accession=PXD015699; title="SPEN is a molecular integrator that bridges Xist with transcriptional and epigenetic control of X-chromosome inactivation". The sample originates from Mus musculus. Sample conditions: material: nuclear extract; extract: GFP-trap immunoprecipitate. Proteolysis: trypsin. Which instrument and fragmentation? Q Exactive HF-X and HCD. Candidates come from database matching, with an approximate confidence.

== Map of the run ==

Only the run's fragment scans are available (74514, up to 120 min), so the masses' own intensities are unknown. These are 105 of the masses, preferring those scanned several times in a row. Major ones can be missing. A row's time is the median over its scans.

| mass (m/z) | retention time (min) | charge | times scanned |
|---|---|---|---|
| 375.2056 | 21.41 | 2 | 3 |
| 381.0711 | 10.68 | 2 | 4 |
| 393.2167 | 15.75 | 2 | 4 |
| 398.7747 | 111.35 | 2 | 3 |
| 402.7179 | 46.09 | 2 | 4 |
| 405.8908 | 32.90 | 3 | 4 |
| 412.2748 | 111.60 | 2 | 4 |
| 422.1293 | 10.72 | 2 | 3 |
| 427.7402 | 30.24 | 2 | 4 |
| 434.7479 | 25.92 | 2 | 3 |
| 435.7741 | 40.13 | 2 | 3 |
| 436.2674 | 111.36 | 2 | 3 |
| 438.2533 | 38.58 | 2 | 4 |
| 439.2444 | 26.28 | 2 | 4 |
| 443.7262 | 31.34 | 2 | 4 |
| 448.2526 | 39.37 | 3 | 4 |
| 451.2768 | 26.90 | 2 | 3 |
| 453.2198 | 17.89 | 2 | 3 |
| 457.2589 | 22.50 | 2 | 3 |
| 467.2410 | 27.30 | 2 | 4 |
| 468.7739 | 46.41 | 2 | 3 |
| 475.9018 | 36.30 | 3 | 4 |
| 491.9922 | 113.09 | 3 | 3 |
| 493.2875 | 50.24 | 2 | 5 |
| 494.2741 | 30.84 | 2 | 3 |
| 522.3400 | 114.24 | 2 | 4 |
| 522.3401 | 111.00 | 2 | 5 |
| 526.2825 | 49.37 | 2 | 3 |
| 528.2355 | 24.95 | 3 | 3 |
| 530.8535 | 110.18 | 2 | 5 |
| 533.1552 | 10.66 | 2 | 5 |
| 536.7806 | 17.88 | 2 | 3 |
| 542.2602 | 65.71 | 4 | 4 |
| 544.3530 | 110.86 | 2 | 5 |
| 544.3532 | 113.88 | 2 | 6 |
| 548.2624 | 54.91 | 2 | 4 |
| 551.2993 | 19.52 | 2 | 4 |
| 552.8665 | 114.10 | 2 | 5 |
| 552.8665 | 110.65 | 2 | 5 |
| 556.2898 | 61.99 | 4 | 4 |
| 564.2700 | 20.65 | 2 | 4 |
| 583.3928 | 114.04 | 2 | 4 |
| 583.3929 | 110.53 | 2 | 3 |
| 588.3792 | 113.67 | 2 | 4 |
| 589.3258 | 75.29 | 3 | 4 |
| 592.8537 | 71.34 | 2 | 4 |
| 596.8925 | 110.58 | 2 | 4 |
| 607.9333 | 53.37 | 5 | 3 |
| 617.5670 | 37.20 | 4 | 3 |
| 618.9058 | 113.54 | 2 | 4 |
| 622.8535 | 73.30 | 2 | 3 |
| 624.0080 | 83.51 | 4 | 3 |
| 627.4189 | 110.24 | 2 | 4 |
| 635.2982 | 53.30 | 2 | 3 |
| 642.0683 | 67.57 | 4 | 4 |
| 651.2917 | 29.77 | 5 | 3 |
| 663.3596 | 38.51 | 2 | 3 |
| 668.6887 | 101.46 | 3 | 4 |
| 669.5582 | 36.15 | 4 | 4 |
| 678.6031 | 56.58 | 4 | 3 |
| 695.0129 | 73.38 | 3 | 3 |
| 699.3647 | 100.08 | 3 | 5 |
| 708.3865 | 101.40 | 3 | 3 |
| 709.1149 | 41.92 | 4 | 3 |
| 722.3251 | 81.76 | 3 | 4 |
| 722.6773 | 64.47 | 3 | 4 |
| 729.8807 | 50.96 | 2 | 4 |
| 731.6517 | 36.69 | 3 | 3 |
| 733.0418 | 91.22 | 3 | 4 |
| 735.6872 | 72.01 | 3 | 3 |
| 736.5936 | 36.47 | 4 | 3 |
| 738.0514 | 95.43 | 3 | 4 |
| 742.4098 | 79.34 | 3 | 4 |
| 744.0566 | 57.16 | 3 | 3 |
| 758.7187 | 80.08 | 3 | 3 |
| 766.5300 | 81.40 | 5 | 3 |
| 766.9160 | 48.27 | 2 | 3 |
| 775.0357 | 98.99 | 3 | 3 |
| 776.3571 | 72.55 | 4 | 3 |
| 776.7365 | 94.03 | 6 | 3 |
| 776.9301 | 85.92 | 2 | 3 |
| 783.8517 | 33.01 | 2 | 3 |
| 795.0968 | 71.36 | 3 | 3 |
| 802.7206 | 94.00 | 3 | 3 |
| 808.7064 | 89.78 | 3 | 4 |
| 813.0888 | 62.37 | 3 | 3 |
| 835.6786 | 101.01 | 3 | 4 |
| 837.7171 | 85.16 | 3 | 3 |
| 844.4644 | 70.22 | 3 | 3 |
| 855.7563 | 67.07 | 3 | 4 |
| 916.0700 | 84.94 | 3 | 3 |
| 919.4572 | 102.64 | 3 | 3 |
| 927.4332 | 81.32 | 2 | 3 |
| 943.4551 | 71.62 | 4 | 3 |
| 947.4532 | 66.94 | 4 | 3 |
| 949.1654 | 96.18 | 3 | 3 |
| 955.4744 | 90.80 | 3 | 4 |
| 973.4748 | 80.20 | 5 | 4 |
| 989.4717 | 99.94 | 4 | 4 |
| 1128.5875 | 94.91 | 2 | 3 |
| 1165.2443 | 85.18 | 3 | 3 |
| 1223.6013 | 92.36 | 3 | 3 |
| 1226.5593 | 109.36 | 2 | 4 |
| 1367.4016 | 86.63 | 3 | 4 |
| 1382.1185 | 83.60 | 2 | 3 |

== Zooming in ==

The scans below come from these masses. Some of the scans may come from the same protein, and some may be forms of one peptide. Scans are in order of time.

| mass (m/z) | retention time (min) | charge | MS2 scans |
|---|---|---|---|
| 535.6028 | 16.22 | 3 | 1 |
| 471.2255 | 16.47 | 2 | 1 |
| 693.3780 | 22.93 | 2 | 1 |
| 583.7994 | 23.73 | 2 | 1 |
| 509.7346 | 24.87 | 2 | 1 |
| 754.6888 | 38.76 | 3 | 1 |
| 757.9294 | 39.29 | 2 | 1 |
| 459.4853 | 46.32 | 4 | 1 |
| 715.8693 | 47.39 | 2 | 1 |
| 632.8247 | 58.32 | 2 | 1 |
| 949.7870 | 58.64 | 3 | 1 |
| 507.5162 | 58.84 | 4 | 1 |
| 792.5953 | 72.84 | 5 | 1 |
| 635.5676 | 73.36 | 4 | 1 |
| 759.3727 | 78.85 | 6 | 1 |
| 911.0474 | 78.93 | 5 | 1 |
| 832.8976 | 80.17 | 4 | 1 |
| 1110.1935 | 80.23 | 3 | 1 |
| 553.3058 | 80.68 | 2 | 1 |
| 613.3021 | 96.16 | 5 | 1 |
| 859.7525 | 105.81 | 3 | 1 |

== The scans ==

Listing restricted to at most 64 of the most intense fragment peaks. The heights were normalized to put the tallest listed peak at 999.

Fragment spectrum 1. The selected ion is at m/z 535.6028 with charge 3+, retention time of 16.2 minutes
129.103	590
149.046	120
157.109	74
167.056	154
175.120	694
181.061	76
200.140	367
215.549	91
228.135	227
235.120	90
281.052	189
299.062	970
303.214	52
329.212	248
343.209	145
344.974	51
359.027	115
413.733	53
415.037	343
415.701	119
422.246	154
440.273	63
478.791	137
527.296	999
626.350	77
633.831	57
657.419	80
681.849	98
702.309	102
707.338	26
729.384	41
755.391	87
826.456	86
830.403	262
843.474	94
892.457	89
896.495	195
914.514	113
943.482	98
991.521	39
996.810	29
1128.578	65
ID: QNPHHVHEWHKR
Confidence in the match: confident
Peaks accounted for: 157.11 [y1-18]; 175.12 [y1]; 303.21 [y2]; 440.27 [y3]; 626.35 [y4]; 681.85 [y10(2+)]; 707.34 [b11-17(2+)]; 755.39 [y5]; 892.46 [y6]; 991.52 [y7]; 1128.58 [y8]
Probable co-eluting peptide: KIKEDDAPR [z=2] - 343.21 [y3]; 702.31 [y6]; 830.40 [y7]; 943.48 [y8]

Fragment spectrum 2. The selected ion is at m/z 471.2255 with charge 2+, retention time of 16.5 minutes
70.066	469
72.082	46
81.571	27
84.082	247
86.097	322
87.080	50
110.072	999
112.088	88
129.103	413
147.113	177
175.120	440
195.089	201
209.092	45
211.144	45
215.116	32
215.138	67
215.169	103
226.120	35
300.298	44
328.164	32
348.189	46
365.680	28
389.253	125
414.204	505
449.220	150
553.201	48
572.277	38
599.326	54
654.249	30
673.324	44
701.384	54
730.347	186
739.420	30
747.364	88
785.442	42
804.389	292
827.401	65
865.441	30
ID: HGNEDTIR
Confidence in the match: confident
Peaks accounted for: 86.10 [immonium L/I]; 110.07 [immonium H]; 112.09 [immonium R-17]; 175.12 [y1]; 195.09 [b2]; 215.14 [internal TI]; 389.25 [y3]; 553.20 [b5]; 654.25 [b6]; 730.35 [y6-17]; 747.36 [y6]; 804.39 [y7]

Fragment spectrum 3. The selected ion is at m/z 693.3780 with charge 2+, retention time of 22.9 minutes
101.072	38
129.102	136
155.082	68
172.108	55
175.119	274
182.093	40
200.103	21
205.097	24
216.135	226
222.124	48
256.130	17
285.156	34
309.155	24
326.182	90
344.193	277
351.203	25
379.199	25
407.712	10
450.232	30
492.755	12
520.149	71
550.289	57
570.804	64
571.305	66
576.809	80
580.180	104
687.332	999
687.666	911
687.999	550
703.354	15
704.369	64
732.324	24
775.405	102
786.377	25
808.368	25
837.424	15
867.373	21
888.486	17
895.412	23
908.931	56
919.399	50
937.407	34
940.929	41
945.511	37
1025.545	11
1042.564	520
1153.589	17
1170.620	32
ID: SKQPGIAVSQQSR
Confidence in the match: confident
Peaks accounted for: 101.07 [immonium Q]; 155.08 [internal PG]; 175.12 [y1]; 216.14 [b2]; 326.18 [b3-18]; 344.19 [b3]; 379.20 [y7-18(2+)]; 576.81 [y11-18(2+)]; 704.37 [y6]; 775.41 [y7]; 888.49 [y8]; 945.51 [y9]; 1025.55 [y10-17]; 1042.56 [y10]; 1153.59 [y11-17]; 1170.62 [y11]

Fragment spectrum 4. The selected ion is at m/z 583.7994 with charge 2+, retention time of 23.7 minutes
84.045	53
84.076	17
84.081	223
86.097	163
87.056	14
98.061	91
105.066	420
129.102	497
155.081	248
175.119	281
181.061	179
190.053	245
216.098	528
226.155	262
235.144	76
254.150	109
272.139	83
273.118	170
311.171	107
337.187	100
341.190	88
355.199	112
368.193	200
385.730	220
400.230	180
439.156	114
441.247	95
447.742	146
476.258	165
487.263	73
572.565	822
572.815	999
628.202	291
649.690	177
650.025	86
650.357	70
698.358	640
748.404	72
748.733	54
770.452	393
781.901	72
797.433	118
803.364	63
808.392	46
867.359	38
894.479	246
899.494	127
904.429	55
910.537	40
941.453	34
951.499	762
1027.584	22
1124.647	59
ID: SQGPVNPSPQR
Confidence in the match: confident
Peaks accounted for: 84.05 [immonium Q-17]; 87.06 [immonium N]; 175.12 [y1]; 216.10 [b2]; 254.15 [internal GPV]; 273.12 [b3]; 311.17 [internal PVN]; 368.19 [internal GPVN]; 400.23 [y3]; 447.74 [y8(2+)]; 476.26 [y9(2+)]; 487.26 [y4]; 698.36 [y6]; 797.43 [y7]; 894.48 [y8]; 951.50 [y9]

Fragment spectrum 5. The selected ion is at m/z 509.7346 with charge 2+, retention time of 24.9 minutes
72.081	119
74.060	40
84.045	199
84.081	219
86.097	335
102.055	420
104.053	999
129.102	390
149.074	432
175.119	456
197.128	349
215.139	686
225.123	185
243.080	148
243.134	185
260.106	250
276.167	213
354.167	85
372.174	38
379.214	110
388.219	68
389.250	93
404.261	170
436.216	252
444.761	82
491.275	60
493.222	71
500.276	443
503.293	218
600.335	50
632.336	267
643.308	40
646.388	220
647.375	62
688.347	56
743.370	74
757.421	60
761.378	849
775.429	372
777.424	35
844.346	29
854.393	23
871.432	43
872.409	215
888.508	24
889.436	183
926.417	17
ID: not identified

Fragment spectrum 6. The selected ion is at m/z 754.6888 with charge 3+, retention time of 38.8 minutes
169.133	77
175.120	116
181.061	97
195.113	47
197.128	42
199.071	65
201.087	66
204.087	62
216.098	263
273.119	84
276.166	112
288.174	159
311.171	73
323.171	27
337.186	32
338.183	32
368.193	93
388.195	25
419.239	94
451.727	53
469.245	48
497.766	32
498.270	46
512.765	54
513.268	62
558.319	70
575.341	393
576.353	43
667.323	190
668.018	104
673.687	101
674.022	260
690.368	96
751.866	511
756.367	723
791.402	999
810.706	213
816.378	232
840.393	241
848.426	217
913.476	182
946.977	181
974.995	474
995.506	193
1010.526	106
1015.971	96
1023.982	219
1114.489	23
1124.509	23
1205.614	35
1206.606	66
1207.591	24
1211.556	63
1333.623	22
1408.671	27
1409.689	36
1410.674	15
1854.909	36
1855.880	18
ID: SQGPVNPSPQRTGT(ph)EQLETR
Confidence in the match: tentative
Not ruled out: SQGPVNPS(ph)PQRTGTEQLETR (doubtful); SQGPVNPSPQRT(ph)GTEQLETR (doubtful)
Localization is not certain.
Fragments explained for the leading candidate: 175.12 [y1]; 199.07 [b2-17]; 216.10 [b2]; 273.12 [b3]; 276.17 [y2]; 311.17 [internal PVN]; 368.19 [internal GPVN]; 388.20 [y6(2+)]; 469.25 [b5]; 791.40 [y14-98(2+)]; 840.39 [y14(2+)]; 848.43 [y15-98(2+)]; 975.00 [y18-98(2+)]; 1023.98 [y18(2+)]; 1114.49 [y9]

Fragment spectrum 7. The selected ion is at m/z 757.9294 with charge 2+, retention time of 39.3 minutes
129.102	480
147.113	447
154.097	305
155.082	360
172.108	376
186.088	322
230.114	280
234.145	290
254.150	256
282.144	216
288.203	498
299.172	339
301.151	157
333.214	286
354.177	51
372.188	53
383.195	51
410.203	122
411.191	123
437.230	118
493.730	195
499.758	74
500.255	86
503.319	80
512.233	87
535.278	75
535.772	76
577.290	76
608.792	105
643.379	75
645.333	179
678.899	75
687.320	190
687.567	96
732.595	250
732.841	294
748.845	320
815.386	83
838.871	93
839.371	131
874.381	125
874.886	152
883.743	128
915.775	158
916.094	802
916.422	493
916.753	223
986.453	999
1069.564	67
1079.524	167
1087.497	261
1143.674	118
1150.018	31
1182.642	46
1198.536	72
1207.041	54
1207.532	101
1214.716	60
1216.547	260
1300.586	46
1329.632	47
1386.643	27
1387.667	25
ID: SAAAAGADKAVVGIVSK
Confidence in the match: confident
Peaks accounted for: 129.10 [y1-18]; 147.11 [y1]; 230.11 [b3]; 234.15 [y2]; 301.15 [b4]; 333.21 [y3]; 354.18 [b5-18]; 372.19 [b5]; 503.32 [y5]; 643.38 [y14(2+)]; 678.90 [y15(2+)]; 1069.56 [b13]; 1143.67 [y12]; 1182.64 [b14]; 1214.72 [y13]
Probable co-eluting peptide: QGIETPEDQNDLR [z=2] - 186.09 [b2]; 288.20 [y2]; 299.17 [b3]; 645.33 [y5]; 986.45 [y8]; 1087.50 [y9]; 1216.55 [y10]; 1329.63 [y11]; 1386.64 [y12]

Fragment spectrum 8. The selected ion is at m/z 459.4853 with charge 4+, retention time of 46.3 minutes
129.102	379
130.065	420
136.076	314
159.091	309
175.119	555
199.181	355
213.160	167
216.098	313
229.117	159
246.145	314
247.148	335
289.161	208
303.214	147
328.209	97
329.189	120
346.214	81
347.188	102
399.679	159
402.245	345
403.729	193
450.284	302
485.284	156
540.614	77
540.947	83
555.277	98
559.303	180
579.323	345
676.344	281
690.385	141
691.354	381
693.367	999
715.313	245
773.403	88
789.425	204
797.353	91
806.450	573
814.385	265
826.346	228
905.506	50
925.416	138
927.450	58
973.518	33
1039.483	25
ID: not identified

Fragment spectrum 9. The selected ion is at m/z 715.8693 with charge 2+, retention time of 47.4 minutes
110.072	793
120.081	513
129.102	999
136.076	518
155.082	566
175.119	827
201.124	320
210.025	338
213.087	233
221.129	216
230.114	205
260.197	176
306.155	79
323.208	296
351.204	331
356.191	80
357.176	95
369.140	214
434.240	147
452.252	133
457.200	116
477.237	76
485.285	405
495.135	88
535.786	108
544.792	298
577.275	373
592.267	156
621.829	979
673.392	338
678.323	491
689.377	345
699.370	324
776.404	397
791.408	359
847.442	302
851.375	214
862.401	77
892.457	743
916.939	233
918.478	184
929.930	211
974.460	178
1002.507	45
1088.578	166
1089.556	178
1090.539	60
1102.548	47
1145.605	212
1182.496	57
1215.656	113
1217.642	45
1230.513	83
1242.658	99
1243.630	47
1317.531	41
ID: TSPGPVTITPSSMR
Confidence in the match: confident
Peaks accounted for: 175.12 [y1]; 351.20 [internal PGPV]; 452.25 [internal PGPVT]; 535.79 [y10-18(2+)]; 544.79 [y10(2+)]; 577.28 [y5]; 621.83 [y12(2+)]; 678.32 [y6]; 791.41 [y7]; 892.46 [y8]; 1088.58 [y10]; 1145.61 [y11]; 1242.66 [y12]

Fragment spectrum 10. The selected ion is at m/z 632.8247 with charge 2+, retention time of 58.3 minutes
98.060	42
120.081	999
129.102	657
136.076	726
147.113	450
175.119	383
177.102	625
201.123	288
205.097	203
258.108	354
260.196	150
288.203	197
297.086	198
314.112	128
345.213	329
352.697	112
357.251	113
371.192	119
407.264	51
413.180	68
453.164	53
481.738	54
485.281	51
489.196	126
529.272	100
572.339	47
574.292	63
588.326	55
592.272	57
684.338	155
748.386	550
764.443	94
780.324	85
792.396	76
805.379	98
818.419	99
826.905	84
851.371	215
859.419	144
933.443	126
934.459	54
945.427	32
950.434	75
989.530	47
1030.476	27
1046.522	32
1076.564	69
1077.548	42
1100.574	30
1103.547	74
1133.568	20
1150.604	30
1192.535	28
ID: STSLQPEDFIK
Confidence in the match: confident
Peaks accounted for: 120.08 [immonium F]; 129.10 [y1-18]; 147.11 [y1]; 258.11 [b3-18]; 260.20 [y2]; 371.19 [b4-18]; 407.26 [y3]; 489.20 [internal PEDF]; 748.39 [y6]; 859.42 [y7-17]; 989.53 [y8]; 1076.56 [y9]

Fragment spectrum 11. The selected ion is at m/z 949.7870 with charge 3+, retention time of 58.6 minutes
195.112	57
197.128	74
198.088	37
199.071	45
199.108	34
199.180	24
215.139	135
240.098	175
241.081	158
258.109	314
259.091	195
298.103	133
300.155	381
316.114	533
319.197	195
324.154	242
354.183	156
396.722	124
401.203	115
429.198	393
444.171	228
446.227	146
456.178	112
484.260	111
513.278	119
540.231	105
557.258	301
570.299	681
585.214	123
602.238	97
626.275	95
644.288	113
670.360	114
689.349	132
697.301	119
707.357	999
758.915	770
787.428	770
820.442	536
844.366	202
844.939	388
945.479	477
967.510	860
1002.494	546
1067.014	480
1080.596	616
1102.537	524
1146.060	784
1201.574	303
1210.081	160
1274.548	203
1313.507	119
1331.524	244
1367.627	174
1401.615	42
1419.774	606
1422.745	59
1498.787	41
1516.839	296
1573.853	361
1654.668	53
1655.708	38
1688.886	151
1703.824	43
ID: IGEEQSAEDAEDGPPELLFIHGGHTAK
Confidence in the match: confident
Peaks accounted for: 195.11 [internal PP]; 240.10 [internal EQ-18]; 241.08 [internal EE-18]; 258.11 [internal EQ]; 259.09 [internal EE]; 298.10 [internal GEE-18]; 300.16 [b3]; 316.11 [internal GEE]; 319.20 [y3]; 324.15 [internal PPE]; 354.18 [y7(2+)]; 401.20 [a4]; 429.20 [b4]; 444.17 [internal GEEQ]; 484.26 [y9(2+)]; 513.28 [y5]; 540.23 [b5-17]; 557.26 [b5]; 570.30 [y6]; 626.28 [b6-18]; 644.29 [b6]; 689.35 [y7-18]; 707.36 [y7]; 758.92 [y14(2+)]; 787.43 [y15(2+)]; 820.44 [y8]; 844.37 [b8]; 844.94 [y16(2+)]; 967.51 [y9]; 1002.49 [y19(2+)]; 1067.01 [y20(2+)]; 1080.60 [y10]; 1102.54 [y21(2+)]; 1146.06 [y22(2+)]; 1201.57 [y23-17(2+)]; 1210.08 [y23(2+)]; 1313.51 [b13-18]; 1331.52 [b13]; 1367.63 [y26(2+)]; 1419.77 [y13]; 1516.84 [y14]; 1573.85 [y15]; 1654.67 [b16]; 1688.89 [y16]

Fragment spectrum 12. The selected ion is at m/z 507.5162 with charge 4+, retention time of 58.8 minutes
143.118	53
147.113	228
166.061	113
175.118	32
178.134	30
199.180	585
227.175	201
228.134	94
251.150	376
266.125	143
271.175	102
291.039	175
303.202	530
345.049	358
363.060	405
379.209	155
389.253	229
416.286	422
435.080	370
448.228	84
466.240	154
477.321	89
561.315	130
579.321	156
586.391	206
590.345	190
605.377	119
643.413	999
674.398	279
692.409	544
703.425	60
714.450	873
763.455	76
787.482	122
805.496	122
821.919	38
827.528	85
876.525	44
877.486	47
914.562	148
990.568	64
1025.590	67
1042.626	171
ID: NLTHIDDRNLRPYQSGK
Confidence in the match: tentative
Peaks accounted for: 147.11 [y1]; 228.13 [b2]; 448.23 [b4-18]; 466.24 [b4]; 561.32 [b5-18]; 579.32 [b5]
Probable co-eluting peptide: LLIHQSLAGGIIGVK [z=3] - 227.18 [b2]; 303.20 [y3]; 416.29 [y4]; 477.32 [b4]; 586.39 [y6]; 605.38 [b5]; 643.41 [y7]; 692.41 [b6]; 714.45 [y8]; 805.50 [b7]; 876.53 [b8]; 914.56 [y10]; 990.57 [b10]; 1042.63 [y11]

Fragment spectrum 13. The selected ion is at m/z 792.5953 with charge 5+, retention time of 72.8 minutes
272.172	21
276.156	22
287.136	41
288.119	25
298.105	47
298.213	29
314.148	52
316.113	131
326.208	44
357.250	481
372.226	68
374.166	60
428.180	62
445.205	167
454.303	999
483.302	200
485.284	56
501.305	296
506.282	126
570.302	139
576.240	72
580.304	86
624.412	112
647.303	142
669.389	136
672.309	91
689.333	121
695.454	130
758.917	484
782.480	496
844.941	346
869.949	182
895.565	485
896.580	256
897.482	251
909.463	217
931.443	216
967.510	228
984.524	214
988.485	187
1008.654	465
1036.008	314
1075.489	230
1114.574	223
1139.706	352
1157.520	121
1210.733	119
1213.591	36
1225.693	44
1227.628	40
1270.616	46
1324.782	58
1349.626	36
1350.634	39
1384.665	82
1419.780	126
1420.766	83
Against scan 11, the neutral mass is about 1111.60 Da heavier. Recurring here: scan 11's y6, y9, y13, y14(2+) and y16(2+).
ID: RLNVWDLSKIGEEQSAEDAEDGPPELLFIHGGHTAK
Confidence in the match: fairly confident
Peaks accounted for: 287.14 [internal QSA]; 288.12 [internal SAE]; 298.11 [internal GEE-18]; 316.11 [internal GEE]; 483.30 [b4]; 506.28 [y14(3+)]; 570.30 [y6]; 669.39 [b5]; 758.92 [y14(2+)]; 844.94 [y16(2+)]; 869.95 [b15-17(2+)]; 897.48 [b7]; 909.46 [y17(2+)]; 967.51 [y9]; 984.52 [b8]; 1036.01 [b18(2+)]; 1225.69 [b10]; 1270.62 [b23(2+)]; 1419.78 [y13]
Probable co-eluting peptide: ASTNAMLISAGLPPLK [z=2] - 357.25 [y3]; 374.17 [b4]; 445.21 [b5]; 454.30 [y4]; 576.24 [b6]; 624.41 [y6]; 689.33 [b7]; 782.48 [y8]; 895.57 [y9]

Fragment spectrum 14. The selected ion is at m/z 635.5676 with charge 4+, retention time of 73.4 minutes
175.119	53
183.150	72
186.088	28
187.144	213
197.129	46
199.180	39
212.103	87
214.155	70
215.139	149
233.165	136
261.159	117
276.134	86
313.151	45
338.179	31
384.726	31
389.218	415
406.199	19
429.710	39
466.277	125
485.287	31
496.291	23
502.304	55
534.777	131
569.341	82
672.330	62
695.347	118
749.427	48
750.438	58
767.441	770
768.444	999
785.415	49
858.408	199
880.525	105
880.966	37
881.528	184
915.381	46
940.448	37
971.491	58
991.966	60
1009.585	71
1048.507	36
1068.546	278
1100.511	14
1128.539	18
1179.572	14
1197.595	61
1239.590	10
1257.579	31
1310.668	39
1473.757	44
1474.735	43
ID: LTGTAIDCYKYLEPLYNDYRK
Confidence in the match: confident
Peaks accounted for: 187.14 [a2]; 197.13 [b2-18]; 215.14 [b2]; 406.20 [internal YLE]; 429.71 [y6(2+)]; 466.28 [y3]; 534.78 [y8(2+)]; 695.35 [y5]; 858.41 [y6]; 971.49 [y7]; 991.97 [y15(2+)]; 1048.51 [y16(2+)]; 1068.55 [y8]; 1179.57 [y9-18]; 1197.60 [y9]; 1310.67 [y10]; 1473.76 [y11]

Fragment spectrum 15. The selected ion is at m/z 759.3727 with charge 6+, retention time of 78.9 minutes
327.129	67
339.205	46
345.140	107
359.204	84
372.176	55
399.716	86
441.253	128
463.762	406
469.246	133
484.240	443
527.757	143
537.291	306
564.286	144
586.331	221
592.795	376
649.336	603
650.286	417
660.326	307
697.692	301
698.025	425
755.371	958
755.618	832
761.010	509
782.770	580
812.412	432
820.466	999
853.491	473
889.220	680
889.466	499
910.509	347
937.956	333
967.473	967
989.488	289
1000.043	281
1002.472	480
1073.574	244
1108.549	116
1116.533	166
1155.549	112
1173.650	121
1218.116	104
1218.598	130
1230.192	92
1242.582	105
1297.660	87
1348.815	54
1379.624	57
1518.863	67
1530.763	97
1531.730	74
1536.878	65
ID: TIMQLCHDRGYLVTQDELDQTLEEFKAQFGDKPSEGRPR
Confidence in the match: fairly confident
Peaks accounted for: 399.72 [y7(2+)]; 463.76 [y8(2+)]; 697.69 [y18(3+)]; 698.03 [y18(3+) 13C]; 812.41 [y21(3+)]; 937.96 [b16(2+)]; 989.49 [y17(2+)]; 1002.47 [b17(2+)]; 1116.53 [b19(2+)]; 1155.55 [b10]; 1218.12 [y21(2+)]; 1530.76 [b13]

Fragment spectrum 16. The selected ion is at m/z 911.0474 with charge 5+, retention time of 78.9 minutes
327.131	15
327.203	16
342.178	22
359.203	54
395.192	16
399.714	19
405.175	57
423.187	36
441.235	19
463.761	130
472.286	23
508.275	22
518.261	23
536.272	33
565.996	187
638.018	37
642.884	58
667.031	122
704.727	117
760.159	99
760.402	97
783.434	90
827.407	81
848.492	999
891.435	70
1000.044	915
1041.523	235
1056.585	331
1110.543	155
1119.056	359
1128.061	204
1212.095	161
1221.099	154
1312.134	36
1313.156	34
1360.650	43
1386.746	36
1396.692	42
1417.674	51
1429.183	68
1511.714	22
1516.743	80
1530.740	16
The same neutral mass as scan 15, at another charge and at about the same time. Shared peaks include scan 15's b13, y7(2+) and y8(2+).
ID: TIMQLCHDRGYLVTQDELDQTLEEFKAQFGDKPSEGRPR
Confidence in the match: tentative
Peaks accounted for: 342.18 [y6-18(2+)]; 399.71 [y7(2+)]; 463.76 [y8(2+)]; 1041.52 [y9]; 1396.69 [y24(2+)]; 1530.74 [b13]

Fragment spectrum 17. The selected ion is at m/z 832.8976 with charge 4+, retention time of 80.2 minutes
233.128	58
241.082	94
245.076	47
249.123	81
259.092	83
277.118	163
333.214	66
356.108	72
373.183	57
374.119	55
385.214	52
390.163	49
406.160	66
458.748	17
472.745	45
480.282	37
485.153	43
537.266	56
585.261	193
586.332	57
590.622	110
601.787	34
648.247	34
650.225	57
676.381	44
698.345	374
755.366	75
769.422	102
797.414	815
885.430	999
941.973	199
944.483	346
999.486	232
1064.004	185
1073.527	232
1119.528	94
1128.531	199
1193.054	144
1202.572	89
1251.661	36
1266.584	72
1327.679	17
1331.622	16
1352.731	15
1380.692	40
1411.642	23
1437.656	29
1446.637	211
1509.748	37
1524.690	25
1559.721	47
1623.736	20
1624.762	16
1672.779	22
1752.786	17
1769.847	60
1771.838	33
ID: SERPDLVFEEEDLPYEEEIMRNQFSVK
Confidence in the match: confident
Peaks accounted for: 241.08 [internal EE-18]; 245.08 [internal ED]; 249.12 [internal FE-28]; 259.09 [internal EE]; 277.12 [internal FE]; 333.21 [y3]; 356.11 [internal EED-18]; 373.18 [b3]; 374.12 [internal EED]; 390.16 [internal PYE]; 406.16 [internal FEE]; 472.75 [b8(2+)]; 480.28 [y4]; 537.27 [b9(2+)]; 585.26 [b5]; 590.62 [y14(3+)]; 601.79 [b10(2+)]; 648.25 [internal PYEEE]; 698.35 [b6]; 755.37 [y12(2+)]; 769.42 [a7]; 797.41 [b7]; 885.43 [y14(2+)]; 941.97 [y15(2+)]; 944.48 [b8]; 999.49 [y16(2+)]; 1064.00 [y17(2+)]; 1073.53 [b9]; 1119.53 [y18-18(2+)]; 1128.53 [y18(2+)]; 1193.05 [y19(2+)]; 1202.57 [b10]; 1251.66 [y10]; 1266.58 [y20(2+)]; 1331.62 [b11]; 1380.69 [y11]; 1446.64 [b12]; 1509.75 [y12]; 1559.72 [b13]; 1769.85 [y14]

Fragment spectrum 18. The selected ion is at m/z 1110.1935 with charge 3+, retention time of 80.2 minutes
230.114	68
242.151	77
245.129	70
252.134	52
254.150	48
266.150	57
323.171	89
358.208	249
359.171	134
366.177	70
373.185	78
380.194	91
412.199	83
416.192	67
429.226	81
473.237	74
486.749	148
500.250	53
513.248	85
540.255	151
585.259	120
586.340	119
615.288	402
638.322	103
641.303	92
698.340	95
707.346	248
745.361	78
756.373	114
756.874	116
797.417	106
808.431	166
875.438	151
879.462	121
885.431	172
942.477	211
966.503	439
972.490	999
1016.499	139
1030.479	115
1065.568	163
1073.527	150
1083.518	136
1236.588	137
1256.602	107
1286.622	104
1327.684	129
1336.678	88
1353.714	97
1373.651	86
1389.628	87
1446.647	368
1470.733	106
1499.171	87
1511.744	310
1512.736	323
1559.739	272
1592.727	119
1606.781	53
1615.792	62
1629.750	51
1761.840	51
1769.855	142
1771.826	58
Same neutral mass as scan 17, in a different charge state and at about the same time. Shared peaks include that scan's b5, b6, b7, b9, b12, b13, y14 and y14(2+).
ID: SERPDLVFEEEDLPYEEEIMRNQFSVK
Confidence in the match: fairly confident
Peaks accounted for: 373.19 [b3]; 585.26 [b5]; 698.34 [b6]; 797.42 [b7]; 885.43 [y14(2+)]; 1030.48 [b17-18(2+)]; 1073.53 [b9]; 1446.65 [b12]; 1559.74 [b13]; 1769.86 [y14]

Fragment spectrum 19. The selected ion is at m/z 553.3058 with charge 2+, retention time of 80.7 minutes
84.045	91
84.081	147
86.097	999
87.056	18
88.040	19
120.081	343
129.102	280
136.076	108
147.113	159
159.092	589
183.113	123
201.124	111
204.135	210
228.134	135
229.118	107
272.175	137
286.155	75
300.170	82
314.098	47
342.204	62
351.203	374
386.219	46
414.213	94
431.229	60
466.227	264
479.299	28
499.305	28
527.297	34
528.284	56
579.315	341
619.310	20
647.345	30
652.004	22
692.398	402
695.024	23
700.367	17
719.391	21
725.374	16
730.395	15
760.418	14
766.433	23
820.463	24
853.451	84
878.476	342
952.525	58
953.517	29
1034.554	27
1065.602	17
ID: AGVWLIDFGK
Confidence in the match: confident
Peaks accounted for: 84.08 [immonium K-17]; 86.10 [immonium L/I]; 88.04 [immonium D]; 120.08 [immonium F]; 129.10 [y1-18]; 147.11 [y1]; 159.09 [immonium W]; 201.12 [internal ID-28]; 204.14 [y2]; 228.13 [b3]; 229.12 [internal ID]; 272.18 [internal WL-28]; 286.16 [internal VW]; 300.17 [internal WL]; 342.20 [internal LID]; 351.20 [y3]; 386.22 [a4]; 414.21 [b4]; 431.23 [y7-17(2+)]; 466.23 [y4]; 499.31 [a5]; 527.30 [b5]; 528.28 [internal WLID]; 579.32 [y5]; 692.40 [y6]; 878.48 [y7]

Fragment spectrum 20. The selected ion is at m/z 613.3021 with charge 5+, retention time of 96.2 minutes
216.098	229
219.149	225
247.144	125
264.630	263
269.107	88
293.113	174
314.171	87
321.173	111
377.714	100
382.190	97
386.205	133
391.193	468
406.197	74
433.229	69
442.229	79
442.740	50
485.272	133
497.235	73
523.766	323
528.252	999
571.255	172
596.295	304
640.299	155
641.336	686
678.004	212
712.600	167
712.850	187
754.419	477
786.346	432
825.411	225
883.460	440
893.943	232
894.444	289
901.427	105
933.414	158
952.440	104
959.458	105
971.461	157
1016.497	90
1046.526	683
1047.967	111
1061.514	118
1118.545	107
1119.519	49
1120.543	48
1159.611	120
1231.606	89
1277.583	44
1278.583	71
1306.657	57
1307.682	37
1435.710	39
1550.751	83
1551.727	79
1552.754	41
ID: SQNRNGEFVLMHVDEFIYELLHSER
Confidence in the match: confident
Peaks accounted for: 216.10 [b2]; 219.15 [internal FV-28]; 247.14 [internal FV]; 264.63 [y4(2+)]; 269.11 [internal MH]; 293.11 [internal YE]; 321.17 [y5(2+)]; 377.71 [y6(2+)]; 382.19 [internal LMH]; 391.19 [y3]; 406.20 [internal IYE]; 433.23 [y7-18(2+)]; 442.23 [y7(2+)]; 523.77 [y8(2+)]; 528.25 [y4]; 596.30 [y14(3+)]; 641.34 [y5]; 754.42 [y6]; 786.35 [b7]; 825.41 [y13(2+)]; 883.46 [y7]; 893.94 [y14(2+)]; 894.44 [y14(2+) 13C]; 933.41 [b8]; 952.44 [b16(2+)]; 959.46 [y15(2+)]; 1046.53 [y8]; 1159.61 [y9]; 1435.71 [y11]; 1550.75 [y12]

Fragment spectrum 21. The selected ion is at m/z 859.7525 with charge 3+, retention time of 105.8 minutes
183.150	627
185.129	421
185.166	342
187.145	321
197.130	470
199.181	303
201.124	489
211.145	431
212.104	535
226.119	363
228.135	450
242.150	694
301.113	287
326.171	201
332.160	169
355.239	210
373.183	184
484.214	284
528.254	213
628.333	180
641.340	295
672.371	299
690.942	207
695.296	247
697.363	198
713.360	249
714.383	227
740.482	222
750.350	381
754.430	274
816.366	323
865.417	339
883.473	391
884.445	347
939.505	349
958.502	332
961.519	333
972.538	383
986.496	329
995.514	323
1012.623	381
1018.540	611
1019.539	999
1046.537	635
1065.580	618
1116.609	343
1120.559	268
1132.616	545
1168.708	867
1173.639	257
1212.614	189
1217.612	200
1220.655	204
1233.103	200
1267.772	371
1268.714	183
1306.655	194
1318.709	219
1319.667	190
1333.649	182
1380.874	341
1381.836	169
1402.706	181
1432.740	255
Compared with scan 20, this peptide measures about 485.24 Da lighter. Recurring here: that scan's y4, y5, y6, y7 and y8. Shifted by that mass: scan 20's b7 to 301.11 (b3 here).
ID: NGEFVLMHVDEFIYELLHSER
Confidence in the match: fairly confident
Peaks accounted for: 301.11 [b3]; 373.18 [y3-18]; 528.25 [y4]; 641.34 [y5]; 754.43 [y6]; 883.47 [y7]; 1046.54 [y8]; 1306.66 [y10]

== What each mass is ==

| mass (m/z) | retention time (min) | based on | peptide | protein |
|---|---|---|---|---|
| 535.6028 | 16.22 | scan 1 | QNPHHVHEWHKR | Xab2 |
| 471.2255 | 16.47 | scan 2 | HGNEDTIR | Xab2 |
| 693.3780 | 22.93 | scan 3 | SKQPGIAVSQQSR | Brca1 |
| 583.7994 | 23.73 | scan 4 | SQGPVNPSPQR | Brca1 |
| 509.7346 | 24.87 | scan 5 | unassigned | - |
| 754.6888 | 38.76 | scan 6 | SQGPVNPSPQRTGT(ph)EQLETR (only a guess) | Brca1, if the peptide is right |
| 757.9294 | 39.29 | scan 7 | SAAAAGADKAVVGIVSK | Brca1 |
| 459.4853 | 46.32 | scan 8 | unassigned | - |
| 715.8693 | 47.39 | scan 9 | TSPGPVTITPSSMR | Dtl |
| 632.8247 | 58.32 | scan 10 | STSLQPEDFIK | Brca1 |
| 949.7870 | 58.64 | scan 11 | IGEEQSAEDAEDGPPELLFIHGGHTAK | Rbbp7 |
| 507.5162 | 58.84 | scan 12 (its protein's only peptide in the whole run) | NLTHIDDRNLRPYQSGK (uncertain) | Gal3st2c, if the peptide is right (rests on one peptide) |
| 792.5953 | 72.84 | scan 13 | RLNVWDLSKIGEEQSAEDAEDGPPELLFIHGGHTAK | Rbbp7 |
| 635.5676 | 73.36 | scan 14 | LTGTAIDCYKYLEPLYNDYRK | Prpf38a |
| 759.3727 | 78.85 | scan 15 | TIMQLCHDRGYLVTQDELDQTLEEFKAQFGDKPSEGRPR | Polr2e |
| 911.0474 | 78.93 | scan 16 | TIMQLCHDRGYLVTQDELDQTLEEFKAQFGDKPSEGRPR (uncertain) | Polr2e, if the peptide is right |
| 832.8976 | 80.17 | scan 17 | SERPDLVFEEEDLPYEEEIMRNQFSVK | Xab2 |
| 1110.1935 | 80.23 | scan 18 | SERPDLVFEEEDLPYEEEIMRNQFSVK | Xab2 |
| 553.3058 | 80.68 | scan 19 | AGVWLIDFGK | Itpka |
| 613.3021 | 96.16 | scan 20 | SQNRNGEFVLMHVDEFIYELLHSER | Prpf38a |
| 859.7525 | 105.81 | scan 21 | NGEFVLMHVDEFIYELLHSER | Prpf38a |

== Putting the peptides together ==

- Scans 1, 2, 17 and 18: 3 peptides of Pre-mRNA-splicing factor SYF1 (Xab2, Q9DCD2). These scans cover residues 10-36, 352-363 and 714-721 of its 855 residues.
- Scans 3, 4, 7 and 10: 4 peptides of Breast cancer type 1 susceptibility protein homolog (Brca1, P48754). These scans cover residues 305-317, 502-512, 710-720 and 1561-1577 of its 1812 residues. Scan 6 may belong here too.
- Scans 11 and 13: 2 peptides of Histone-binding protein RBBP7 (Rbbp7, Q60973). These scans cover residues 340-375 of its 425 residues.
- Scans 14, 20 and 21: 3 peptides of Pre-mRNA-splicing factor 38A (Prpf38a, Q4FK66). These scans cover residues 109-129 and 132-156 of its 312 residues.